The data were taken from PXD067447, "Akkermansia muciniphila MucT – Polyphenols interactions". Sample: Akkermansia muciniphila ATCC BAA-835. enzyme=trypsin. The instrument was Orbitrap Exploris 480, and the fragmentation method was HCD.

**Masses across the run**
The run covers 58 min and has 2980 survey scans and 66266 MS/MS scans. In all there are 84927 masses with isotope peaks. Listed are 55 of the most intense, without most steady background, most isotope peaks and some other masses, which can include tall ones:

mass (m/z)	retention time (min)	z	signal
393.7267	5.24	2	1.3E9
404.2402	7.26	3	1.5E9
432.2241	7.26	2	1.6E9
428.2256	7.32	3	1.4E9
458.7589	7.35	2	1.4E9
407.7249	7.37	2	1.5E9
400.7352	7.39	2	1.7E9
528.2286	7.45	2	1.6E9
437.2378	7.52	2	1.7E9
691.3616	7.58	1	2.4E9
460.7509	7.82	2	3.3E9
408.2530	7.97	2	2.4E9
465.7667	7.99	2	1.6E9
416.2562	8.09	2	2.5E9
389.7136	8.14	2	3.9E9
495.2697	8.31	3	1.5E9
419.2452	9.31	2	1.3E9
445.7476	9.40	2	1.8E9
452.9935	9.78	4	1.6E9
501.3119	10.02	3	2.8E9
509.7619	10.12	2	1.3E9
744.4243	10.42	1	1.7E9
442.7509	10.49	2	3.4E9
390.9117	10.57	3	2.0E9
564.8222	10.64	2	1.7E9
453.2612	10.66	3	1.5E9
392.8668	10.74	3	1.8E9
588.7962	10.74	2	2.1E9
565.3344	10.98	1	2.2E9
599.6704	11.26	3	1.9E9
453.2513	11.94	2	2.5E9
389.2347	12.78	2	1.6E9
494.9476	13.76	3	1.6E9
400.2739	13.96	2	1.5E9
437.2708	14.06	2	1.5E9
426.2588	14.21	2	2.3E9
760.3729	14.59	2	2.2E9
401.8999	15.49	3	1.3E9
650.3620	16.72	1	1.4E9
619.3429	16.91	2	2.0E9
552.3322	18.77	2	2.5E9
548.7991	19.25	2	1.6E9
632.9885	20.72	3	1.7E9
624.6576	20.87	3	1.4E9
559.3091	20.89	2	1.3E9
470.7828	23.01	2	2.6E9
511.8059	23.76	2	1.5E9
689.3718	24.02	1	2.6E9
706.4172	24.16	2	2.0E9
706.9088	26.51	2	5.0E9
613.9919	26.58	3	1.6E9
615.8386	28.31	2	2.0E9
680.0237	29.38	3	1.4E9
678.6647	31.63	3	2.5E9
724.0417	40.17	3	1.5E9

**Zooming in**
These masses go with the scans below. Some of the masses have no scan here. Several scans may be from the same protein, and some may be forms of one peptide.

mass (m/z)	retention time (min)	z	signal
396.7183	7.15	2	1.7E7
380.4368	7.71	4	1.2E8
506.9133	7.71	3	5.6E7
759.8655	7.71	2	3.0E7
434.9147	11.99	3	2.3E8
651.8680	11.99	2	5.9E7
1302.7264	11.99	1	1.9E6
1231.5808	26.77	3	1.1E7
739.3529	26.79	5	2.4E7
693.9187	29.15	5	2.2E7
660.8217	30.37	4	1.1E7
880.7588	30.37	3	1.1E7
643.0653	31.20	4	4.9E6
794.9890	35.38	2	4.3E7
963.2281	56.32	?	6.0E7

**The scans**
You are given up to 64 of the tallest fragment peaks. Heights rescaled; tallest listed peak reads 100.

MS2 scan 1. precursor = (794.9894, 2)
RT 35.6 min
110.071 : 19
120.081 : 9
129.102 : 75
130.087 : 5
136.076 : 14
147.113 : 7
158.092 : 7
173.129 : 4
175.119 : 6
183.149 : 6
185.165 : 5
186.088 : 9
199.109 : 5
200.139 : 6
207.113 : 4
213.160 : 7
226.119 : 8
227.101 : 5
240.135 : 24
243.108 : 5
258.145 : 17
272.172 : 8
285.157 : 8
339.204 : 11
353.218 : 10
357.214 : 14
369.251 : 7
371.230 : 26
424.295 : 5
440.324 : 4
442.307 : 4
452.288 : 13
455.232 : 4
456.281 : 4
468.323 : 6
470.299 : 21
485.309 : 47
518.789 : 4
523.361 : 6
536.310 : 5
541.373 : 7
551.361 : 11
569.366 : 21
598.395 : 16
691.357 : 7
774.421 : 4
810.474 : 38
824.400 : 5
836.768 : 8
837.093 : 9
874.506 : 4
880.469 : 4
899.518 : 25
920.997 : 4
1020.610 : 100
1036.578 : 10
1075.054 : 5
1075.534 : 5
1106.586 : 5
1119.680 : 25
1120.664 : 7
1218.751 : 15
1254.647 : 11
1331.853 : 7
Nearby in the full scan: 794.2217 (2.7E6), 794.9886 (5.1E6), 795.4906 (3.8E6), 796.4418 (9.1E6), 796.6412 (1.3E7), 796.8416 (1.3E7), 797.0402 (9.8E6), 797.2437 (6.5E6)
Ion assignments: y1-H2O (129.10) | y1-NH3 (130.09) | y1 (147.11) | IV-CO internal (185.17) | IV internal (213.16) | PQ internal (226.12) | b2-H2O (240.14) | b2 (258.15) | IPQ internal (339.20) | b3-H2O (353.22) | b3 (371.23) | KIVV internal (440.32) | a4 (442.31) | b4-H2O (452.29) | b4 (470.30) | y4 (485.31) | PIPDI internal (536.31) | a5 (541.37) | b5-H2O (551.36) | b5 (569.37) | y5 (598.40) | y7 (810.47) | y9 (1020.61) | y10 (1119.68) | y11 (1218.75)
Plausible peptides:
- EKIVVPIPDIPQLK [99%]

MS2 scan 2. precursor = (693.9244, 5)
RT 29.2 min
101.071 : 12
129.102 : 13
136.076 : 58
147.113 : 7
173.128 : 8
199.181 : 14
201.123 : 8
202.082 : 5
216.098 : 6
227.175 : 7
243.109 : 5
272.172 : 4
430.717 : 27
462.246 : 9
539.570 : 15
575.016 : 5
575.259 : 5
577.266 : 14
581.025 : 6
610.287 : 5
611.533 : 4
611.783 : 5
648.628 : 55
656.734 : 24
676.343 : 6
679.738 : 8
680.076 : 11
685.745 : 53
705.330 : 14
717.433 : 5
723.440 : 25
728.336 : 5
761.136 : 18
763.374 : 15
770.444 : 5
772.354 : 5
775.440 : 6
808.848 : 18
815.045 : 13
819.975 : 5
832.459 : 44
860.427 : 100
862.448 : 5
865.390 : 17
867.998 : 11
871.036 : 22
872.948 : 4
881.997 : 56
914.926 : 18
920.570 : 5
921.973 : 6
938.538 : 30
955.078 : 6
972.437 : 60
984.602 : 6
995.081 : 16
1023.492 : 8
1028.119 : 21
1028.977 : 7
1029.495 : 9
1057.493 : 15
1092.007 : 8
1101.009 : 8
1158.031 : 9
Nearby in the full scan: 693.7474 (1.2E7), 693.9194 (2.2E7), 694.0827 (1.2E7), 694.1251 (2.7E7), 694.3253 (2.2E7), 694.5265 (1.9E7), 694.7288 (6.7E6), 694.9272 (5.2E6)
Ion assignments: imm Q (101.07) | imm Y (136.08) | SN internal (202.08) | NQ internal (243.11) | y7²⁺ (430.72) | y3 (462.25) | b13³⁺ (539.57) | b15³⁺ (610.29) | b16³⁺ (648.63) | y5 (676.34) | y12²⁺ (705.33) | y6 (763.37) | b20³⁺ (772.35) | b13²⁺ (808.85) | b21³⁺ (815.05) | y7 (860.43) | b14²⁺ (865.39) | b15²⁺ (914.93) | b16²⁺ (972.44) | y8 (1023.49) | b17²⁺ (1028.98) | b18²⁺ (1057.49) | b19-H2O²⁺ (1092.01) | b19²⁺ (1101.01) | b20²⁺ (1158.03)
Plausible peptides:
- DMSRPTHYERNNDIVDLGSNQYPSVDWTR [99%]

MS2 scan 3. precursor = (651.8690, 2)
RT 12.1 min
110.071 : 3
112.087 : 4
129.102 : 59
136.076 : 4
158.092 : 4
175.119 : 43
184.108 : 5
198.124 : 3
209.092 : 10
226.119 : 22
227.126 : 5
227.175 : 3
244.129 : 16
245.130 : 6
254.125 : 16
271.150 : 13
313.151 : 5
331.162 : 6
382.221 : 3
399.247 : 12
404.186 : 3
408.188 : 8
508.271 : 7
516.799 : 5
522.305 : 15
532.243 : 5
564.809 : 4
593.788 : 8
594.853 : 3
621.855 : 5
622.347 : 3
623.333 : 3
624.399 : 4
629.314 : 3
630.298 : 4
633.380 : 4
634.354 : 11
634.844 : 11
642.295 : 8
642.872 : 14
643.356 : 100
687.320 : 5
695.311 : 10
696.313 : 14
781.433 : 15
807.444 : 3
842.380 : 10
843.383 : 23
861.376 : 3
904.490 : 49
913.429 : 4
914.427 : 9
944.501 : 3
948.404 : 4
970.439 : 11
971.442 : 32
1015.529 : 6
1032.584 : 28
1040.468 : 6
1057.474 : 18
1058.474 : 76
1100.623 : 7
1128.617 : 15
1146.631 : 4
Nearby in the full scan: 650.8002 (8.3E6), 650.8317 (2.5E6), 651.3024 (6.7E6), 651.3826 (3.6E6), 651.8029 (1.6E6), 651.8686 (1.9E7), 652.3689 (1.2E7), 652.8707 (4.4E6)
Ion assignments: imm R-NH3 (112.09) | imm Y (136.08) | y1-NH3 (158.09) | y1 (175.12) | b2-NH3 (254.13) | b2 (271.15) | b3-NH3 (382.22) | b3 (399.25) | b9²⁺ (508.27) | y9²⁺ (516.80) | y4 (522.31) | b10²⁺ (564.81) | y10²⁺ (594.85) | parent-NH3²⁺ (643.36) | b7 (781.43) | y7 (807.44) | y8 (904.49) | b8 (944.50) | b9 (1015.53) | y9 (1032.58) | a10 (1100.62) | b10 (1128.62)
Plausible peptides:
- NRKPGVEYALR [99%]
Further peaks fit a co-eluting peptide: DKSGAFYQNDR [z=2] - b2 (244.13) | b3 (331.16) | y5 (695.31) | y6 (842.38) | y8 (970.44) | y9 (1057.47)

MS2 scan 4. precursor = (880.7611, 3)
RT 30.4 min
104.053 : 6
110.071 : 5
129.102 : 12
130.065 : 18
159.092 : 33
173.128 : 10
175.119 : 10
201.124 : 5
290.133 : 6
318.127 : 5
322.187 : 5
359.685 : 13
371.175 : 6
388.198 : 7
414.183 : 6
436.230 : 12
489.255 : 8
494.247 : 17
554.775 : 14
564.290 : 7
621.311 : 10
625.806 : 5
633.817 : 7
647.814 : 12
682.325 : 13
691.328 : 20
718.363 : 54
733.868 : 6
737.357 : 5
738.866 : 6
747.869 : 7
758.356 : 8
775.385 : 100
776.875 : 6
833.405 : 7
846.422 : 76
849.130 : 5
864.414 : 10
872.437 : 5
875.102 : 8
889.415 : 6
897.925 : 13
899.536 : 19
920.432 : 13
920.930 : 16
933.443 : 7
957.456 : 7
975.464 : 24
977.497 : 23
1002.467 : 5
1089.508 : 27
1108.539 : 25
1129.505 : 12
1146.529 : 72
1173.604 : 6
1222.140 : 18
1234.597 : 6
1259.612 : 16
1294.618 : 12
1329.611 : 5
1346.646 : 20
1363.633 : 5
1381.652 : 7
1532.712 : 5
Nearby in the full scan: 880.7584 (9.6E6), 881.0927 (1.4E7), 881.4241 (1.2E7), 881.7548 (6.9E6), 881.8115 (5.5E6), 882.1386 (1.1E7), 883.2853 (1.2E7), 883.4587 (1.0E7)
Ion assignments: imm M (104.05) | imm H (110.07) | imm W (159.09) | SL-CO internal (173.13) | y1 (175.12) | SL internal (201.12) | MW-CO internal (290.13) | MW internal (318.13) | y2 (322.19) | y6²⁺ (359.69) | PC[Propionamide]V internal (371.18) | y7²⁺ (388.20) | y3 (436.23) | b8²⁺ (489.26) | b4 (494.25) | b9²⁺ (554.78) | y4 (564.29) | y5 (621.31) | b10²⁺ (647.81) | b11-H2O²⁺ (682.33) | b11²⁺ (691.33) | y6 (718.36) | b12-H2O²⁺ (738.87) | b12²⁺ (747.87) | y7-NH3 (758.36) | y7 (775.39) | b14²⁺ (833.41) | y8 (846.42) | b7 (864.41) | b15-NH3²⁺ (889.42) | b15²⁺ (897.93) | b16²⁺ (933.44) | y9-H2O (957.46) | y9 (975.46) | b8 (977.50) | y10 (1089.51) | b9 (1108.54) | y11-NH3 (1129.51) | y11 (1146.53) | y12 (1259.61) | b10 (1294.62) | y13-NH3 (1329.61) | y13 (1346.65) | b11-H2O (1363.63) | b11 (1381.65) | y14 (1532.71)
Plausible peptides:
- NKNHPC[Propionamide]VIMWSLGNEAGPGQNFR [70%]

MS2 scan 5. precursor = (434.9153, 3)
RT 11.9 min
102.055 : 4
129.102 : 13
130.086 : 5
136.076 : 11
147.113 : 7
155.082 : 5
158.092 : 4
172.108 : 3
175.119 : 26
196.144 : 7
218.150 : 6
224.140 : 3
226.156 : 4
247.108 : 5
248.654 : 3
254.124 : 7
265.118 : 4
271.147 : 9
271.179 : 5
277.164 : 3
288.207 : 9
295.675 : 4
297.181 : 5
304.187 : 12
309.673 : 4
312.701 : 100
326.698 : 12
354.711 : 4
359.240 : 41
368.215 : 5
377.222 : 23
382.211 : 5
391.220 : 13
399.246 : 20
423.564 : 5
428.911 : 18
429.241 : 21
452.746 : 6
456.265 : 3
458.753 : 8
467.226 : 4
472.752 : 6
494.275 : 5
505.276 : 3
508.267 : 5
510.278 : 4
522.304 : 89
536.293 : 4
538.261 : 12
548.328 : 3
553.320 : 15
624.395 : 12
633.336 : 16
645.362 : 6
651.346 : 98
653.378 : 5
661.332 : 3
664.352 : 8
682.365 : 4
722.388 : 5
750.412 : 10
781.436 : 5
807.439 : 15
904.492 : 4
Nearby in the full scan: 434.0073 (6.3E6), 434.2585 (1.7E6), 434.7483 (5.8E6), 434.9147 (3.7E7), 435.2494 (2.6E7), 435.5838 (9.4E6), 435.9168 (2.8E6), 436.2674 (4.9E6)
Same neutral mass as scan 3, at another charge and at about the same time. Recurring here: scan 3's b3, b7, b9²⁺, y1, y4, y7 and y8.
Ion assignments: imm E (102.06) | imm Y (136.08) | PG internal (155.08) | y1-NH3 (158.09) | y1 (175.12) | KP internal (226.16) | b4²⁺ (248.65) | b2-NH3 (254.12) | y2-NH3 (271.18) | b5²⁺ (277.16) | y2 (288.21) | b6²⁺ (326.70) | y3 (359.24) | b7-H2O²⁺ (382.21) | b7²⁺ (391.22) | b3 (399.25) | parent-H2O³⁺ (428.91) | parent-NH3³⁺ (429.24) | y8²⁺ (452.75) | b8²⁺ (472.75) | y4-NH3 (505.28) | b9²⁺ (508.27) | y4 (522.30) | b5-NH3 (536.29) | b5 (553.32) | y5-H2O (633.34) | y5 (651.35) | y6 (750.41) | b7 (781.44) | y7 (807.44) | y8 (904.49)
Plausible peptides:
- NRKPGVEYALR [99%]

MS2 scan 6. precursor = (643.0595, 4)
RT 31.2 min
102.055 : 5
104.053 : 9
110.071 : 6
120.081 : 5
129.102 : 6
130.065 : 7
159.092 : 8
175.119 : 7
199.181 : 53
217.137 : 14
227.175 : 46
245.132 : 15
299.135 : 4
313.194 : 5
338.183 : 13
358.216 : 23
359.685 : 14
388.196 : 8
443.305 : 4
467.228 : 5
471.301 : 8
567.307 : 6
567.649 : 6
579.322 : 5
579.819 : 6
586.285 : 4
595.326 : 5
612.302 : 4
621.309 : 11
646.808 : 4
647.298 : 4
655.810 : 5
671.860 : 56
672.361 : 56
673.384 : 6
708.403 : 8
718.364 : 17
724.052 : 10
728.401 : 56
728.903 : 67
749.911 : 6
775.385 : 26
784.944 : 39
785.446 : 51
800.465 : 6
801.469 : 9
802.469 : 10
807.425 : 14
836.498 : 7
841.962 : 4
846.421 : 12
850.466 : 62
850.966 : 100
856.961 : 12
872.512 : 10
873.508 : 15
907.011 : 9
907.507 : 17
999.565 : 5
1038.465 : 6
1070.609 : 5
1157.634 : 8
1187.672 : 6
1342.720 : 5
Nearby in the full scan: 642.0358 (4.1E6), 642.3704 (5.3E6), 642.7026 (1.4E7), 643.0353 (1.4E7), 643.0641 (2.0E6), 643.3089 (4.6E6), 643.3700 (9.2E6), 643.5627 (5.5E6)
Ion assignments: imm E (102.06) | imm M (104.05) | imm H (110.07) | imm F (120.08) | imm W (159.09) | y1 (175.12) | y6²⁺ (359.69) | y7²⁺ (388.20) | y5 (621.31) | b11-H2O²⁺ (646.81) | b11-NH3²⁺ (647.30) | b11²⁺ (655.81) | y6 (718.36) | y7 (775.39) | y8 (846.42)
Plausible peptides:
- NKNHPCVIMWSLGNEAGPGQNFR [90%]
Further peaks fit a co-eluting peptide: LLMLLGQSAYKLKEYR [z=3] - b2 (227.18) | y2 (338.18) | b3 (358.22) | y3 (467.23) | b4 (471.30) | y5 (708.40) | y6 (836.50) | y7 (999.57) | y9 (1157.63) | y11 (1342.72)

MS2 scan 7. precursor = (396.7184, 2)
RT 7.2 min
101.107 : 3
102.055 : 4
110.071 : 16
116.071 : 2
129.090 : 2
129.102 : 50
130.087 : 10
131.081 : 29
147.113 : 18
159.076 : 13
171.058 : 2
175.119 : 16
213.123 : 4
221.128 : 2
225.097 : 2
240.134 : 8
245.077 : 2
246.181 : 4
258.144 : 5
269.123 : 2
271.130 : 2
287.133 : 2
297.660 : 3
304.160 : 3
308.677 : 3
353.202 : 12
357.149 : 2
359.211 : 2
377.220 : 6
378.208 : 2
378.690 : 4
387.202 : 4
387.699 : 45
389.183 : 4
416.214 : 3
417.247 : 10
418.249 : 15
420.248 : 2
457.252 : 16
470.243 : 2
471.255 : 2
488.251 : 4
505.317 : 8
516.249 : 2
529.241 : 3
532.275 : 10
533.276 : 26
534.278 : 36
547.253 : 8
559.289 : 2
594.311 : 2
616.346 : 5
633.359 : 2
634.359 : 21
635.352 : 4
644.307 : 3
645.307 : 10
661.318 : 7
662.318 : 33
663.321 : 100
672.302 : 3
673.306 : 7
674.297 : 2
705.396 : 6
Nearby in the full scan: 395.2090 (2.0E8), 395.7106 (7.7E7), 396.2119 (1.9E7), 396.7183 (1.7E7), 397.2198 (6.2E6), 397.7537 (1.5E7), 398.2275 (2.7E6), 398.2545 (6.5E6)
Ion assignments: imm K (101.11) | imm E (102.06) | y1-H2O (129.10) | y1-NH3 (130.09) | a2 (131.08) | y1 (147.11) | b2 (159.08) | y2 (246.18) | y5-H2O²⁺ (308.68) | y6²⁺ (353.20) | y3-H2O (359.21) | y3 (377.22) | EKM internal (389.18) | b4 (416.21) | EKMV internal (488.25) | y4 (505.32) | b5-H2O (529.24) | b5 (547.25) | y5-H2O (616.35) | y5 (634.36) | y6 (705.40)
Plausible peptides:
- SAEKMVK [99%]

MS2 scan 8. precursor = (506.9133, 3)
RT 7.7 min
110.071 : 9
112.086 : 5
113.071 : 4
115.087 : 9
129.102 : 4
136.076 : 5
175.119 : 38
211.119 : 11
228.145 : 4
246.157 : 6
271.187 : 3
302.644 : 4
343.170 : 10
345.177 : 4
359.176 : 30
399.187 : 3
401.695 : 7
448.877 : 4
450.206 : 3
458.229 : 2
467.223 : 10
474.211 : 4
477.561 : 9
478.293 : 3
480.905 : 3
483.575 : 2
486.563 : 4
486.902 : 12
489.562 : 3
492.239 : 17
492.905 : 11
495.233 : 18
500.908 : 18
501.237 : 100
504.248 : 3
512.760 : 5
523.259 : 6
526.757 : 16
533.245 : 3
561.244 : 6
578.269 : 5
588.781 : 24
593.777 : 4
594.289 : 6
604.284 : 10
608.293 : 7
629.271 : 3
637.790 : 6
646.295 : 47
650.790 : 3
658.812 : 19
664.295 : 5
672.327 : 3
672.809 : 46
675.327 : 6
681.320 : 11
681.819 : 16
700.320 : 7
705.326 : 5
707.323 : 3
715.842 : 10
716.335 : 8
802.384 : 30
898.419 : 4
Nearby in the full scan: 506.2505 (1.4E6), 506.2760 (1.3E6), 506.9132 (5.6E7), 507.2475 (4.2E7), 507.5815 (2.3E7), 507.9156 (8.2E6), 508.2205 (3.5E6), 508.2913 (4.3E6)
Ion assignments: imm H (110.07) | imm R-NH3 (112.09) | imm Y (136.08) | y1 (175.12) | b2-NH3 (211.12) | b2 (228.15) | y4²⁺ (302.64) | b3 (343.17) | b6²⁺ (359.18) | b7-NH3²⁺ (399.19) | y6²⁺ (401.70) | b8²⁺ (458.23) | y3 (467.22) | b4 (474.21) | parent-H2O³⁺ (500.91) | parent-NH3³⁺ (501.24) | y8²⁺ (523.26) | b9²⁺ (526.76) | a5 (533.25) | b5 (561.24) | y9²⁺ (588.78) | y4 (604.28) | b10²⁺ (608.29) | y10²⁺ (646.30) | b11-NH3²⁺ (664.30) | b11²⁺ (672.81) | b6-NH3 (700.32) | y5 (705.33) | y6 (802.38) | b8-NH3 (898.42)
Plausible peptides:
- ARDMSRPTHYER [99%]

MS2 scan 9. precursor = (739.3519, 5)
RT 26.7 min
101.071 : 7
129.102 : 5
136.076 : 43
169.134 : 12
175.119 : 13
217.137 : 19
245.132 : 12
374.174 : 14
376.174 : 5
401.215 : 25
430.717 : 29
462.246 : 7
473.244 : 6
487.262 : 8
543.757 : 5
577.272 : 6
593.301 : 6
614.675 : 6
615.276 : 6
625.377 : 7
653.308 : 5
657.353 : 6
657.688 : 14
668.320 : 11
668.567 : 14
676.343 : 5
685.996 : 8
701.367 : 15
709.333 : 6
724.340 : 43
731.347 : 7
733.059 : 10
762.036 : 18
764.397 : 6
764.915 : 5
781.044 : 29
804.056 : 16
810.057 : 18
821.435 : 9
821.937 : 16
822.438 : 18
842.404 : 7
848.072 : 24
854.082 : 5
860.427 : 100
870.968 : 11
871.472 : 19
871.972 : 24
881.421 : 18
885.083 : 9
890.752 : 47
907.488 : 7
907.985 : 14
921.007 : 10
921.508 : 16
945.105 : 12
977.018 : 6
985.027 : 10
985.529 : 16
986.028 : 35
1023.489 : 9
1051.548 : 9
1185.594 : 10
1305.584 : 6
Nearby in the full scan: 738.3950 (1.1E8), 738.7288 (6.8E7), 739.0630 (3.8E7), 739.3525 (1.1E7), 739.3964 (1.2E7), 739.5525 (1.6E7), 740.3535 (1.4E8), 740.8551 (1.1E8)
Compared with scan 2, the neutral mass is about 227.14 Da heavier. Recurring here: that scan's y3, y5, y7, y7²⁺ and y8. Shifted by that mass, divided by the ion's charge: that scan's b13³⁺ to 615.28 (b15³⁺ here), b15³⁺ to 686.00 (b17³⁺ here), b16³⁺ to 724.34 (b18³⁺ here), b20³⁺ to 848.07 (b22³⁺ here), b21³⁺ to 890.75 (b23³⁺ here).
Ion assignments: imm Q (101.07) | imm Y (136.08) | y1 (175.12) | y7²⁺ (430.72) | y3 (462.25) | y4 (577.27) | b15³⁺ (615.28) | y5 (676.34) | b17³⁺ (686.00) | b18³⁺ (724.34) | b19³⁺ (762.04) | b20³⁺ (781.04) | b21³⁺ (810.06) | b22³⁺ (848.07) | y7 (860.43) | b23³⁺ (890.75) | b24³⁺ (945.11) | y8 (1023.49)
Plausible peptides:
- ARDMSRPTHYERNNDIVDLGSNQYPSVDWTR [90%]

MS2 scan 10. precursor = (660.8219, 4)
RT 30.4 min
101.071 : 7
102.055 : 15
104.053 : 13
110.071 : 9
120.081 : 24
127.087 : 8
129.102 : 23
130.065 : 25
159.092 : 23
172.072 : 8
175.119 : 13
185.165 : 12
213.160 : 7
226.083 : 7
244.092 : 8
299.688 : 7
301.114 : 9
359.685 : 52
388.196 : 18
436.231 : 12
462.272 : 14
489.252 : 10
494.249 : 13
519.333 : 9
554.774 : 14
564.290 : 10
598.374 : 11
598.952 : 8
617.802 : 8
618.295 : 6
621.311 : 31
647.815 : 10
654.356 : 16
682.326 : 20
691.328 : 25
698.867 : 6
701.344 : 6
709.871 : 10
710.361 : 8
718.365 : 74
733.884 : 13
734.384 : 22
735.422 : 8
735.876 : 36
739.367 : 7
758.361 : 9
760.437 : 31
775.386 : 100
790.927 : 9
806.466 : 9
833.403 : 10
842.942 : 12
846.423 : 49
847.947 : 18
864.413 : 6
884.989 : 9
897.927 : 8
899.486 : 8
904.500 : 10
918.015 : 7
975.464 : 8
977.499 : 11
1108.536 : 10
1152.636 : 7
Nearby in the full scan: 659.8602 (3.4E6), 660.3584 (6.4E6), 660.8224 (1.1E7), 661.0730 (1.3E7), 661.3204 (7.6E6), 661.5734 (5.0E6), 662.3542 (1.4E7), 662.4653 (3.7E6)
Relative to scan 6, the neutral mass is about 71.05 Da heavier. Recurring here: scan 6's y1, y5, y6, y6²⁺, y7, y7²⁺ and y8. Moved by the same mass, divided by the ion's charge: that scan's b11²⁺ to 691.33.
Ion assignments: imm Q (101.07) | imm E (102.06) | imm M (104.05) | imm H (110.07) | imm F (120.08) | imm W (159.09) | GN internal (172.07) | y1 (175.12) | VI-CO internal (185.17) | VI internal (213.16) | NE-H2O internal (226.08) | NE internal (244.09) | GNE internal (301.11) | y6²⁺ (359.69) | y7²⁺ (388.20) | y3 (436.23) | b8²⁺ (489.25) | b4 (494.25) | b9²⁺ (554.77) | y4 (564.29) | b15³⁺ (598.95) | y5 (621.31) | b10²⁺ (647.82) | b11-H2O²⁺ (682.33) | b11²⁺ (691.33) | y6 (718.37) | y7-NH3 (758.36) | y7 (775.39) | b14²⁺ (833.40) | y8 (846.42) | b7 (864.41) | b15²⁺ (897.93) | y9 (975.46) | b8 (977.50) | b9 (1108.54)
Plausible peptides:
- NKNHPC[Propionamide]VIMWSLGNEAGPGQNFR [70%]

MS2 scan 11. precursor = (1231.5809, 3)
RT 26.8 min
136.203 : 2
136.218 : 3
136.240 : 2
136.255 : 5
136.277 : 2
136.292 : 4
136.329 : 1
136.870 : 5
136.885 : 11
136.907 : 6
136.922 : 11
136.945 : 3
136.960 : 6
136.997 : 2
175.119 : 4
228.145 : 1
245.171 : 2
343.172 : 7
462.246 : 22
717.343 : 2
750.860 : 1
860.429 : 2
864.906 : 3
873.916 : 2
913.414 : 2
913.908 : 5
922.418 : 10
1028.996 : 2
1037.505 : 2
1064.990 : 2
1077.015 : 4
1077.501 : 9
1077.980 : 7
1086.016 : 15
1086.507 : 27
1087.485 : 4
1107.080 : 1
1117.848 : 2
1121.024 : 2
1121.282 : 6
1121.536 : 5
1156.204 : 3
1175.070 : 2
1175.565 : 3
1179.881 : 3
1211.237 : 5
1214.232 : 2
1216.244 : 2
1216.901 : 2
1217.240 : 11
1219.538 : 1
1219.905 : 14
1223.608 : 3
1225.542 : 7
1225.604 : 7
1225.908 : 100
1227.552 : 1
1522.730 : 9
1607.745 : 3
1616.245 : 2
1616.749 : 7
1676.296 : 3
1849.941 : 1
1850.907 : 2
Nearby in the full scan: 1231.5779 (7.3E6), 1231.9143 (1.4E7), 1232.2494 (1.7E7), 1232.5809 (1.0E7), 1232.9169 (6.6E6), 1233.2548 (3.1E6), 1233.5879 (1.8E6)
Same neutral mass as scan 9, at another charge and at about the same time. Shared peaks include that scan's y1, y3 and y7.
Ion assignments: y1 (175.12) | b2 (228.15) | b3 (343.17) | y3 (462.25) | b6 (717.34) | b12²⁺ (750.86) | y7 (860.43) | b14²⁺ (864.91) | b15-H2O²⁺ (913.41) | b15-NH3²⁺ (913.91) | b15²⁺ (922.42) | b18-H2O²⁺ (1077.02) | b18-NH3²⁺ (1077.50) | b18²⁺ (1086.02) | y20²⁺ (1175.07) | y20²⁺ M+1 (1175.57) | parent-NH3³⁺ (1225.91) | y13 (1522.73) | b28-NH3²⁺ (1607.75) | b28²⁺ (1616.25)
Plausible peptides:
- ARDMSRPTHYERNNDIVDLGSNQYPSVDWTR [90%]

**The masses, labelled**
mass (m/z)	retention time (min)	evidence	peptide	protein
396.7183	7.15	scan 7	SAEKMVK	beta-galactosidase (B2UQC2)
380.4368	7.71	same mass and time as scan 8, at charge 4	ARDMSRPTHYER	beta-galactosidase (B2UQC2)
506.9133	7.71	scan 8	ARDMSRPTHYER	beta-galactosidase (B2UQC2)
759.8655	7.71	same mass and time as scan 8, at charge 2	ARDMSRPTHYER	beta-galactosidase (B2UQC2)
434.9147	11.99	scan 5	NRKPGVEYALR	beta-galactosidase (B2UQC2)
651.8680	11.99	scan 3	NRKPGVEYALR	beta-galactosidase (B2UQC2)
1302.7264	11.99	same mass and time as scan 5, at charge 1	NRKPGVEYALR	beta-galactosidase (B2UQC2)
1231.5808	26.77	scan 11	ARDMSRPTHYERNNDIVDLGSNQYPSVDWTR	beta-galactosidase (B2UQC2)
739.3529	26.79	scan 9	ARDMSRPTHYERNNDIVDLGSNQYPSVDWTR	beta-galactosidase (B2UQC2)
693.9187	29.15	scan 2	DMSRPTHYERNNDIVDLGSNQYPSVDWTR	beta-galactosidase (B2UQC2)
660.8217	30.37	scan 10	NKNHPC[Propionamide]VIMWSLGNEAGPGQNFR (uncertain)	beta-galactosidase (B2UQC2), if the peptide is right
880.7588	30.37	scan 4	NKNHPC[Propionamide]VIMWSLGNEAGPGQNFR (uncertain)	beta-galactosidase (B2UQC2), if the peptide is right
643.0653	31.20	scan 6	NKNHPCVIMWSLGNEAGPGQNFR	beta-galactosidase (B2UQC2)
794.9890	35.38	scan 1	EKIVVPIPDIPQLK	beta-galactosidase (B2UQC2)
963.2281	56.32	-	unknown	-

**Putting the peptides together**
- Scans 1, 2, 3, 5, 6, 7, 8, 9 and 11: 7 peptides of beta-galactosidase (Amuc_0824, B2UQC2). These scans cover residues 513-573 and 730-754 of its 1264 residues. Scans 4 and 10 may belong here too.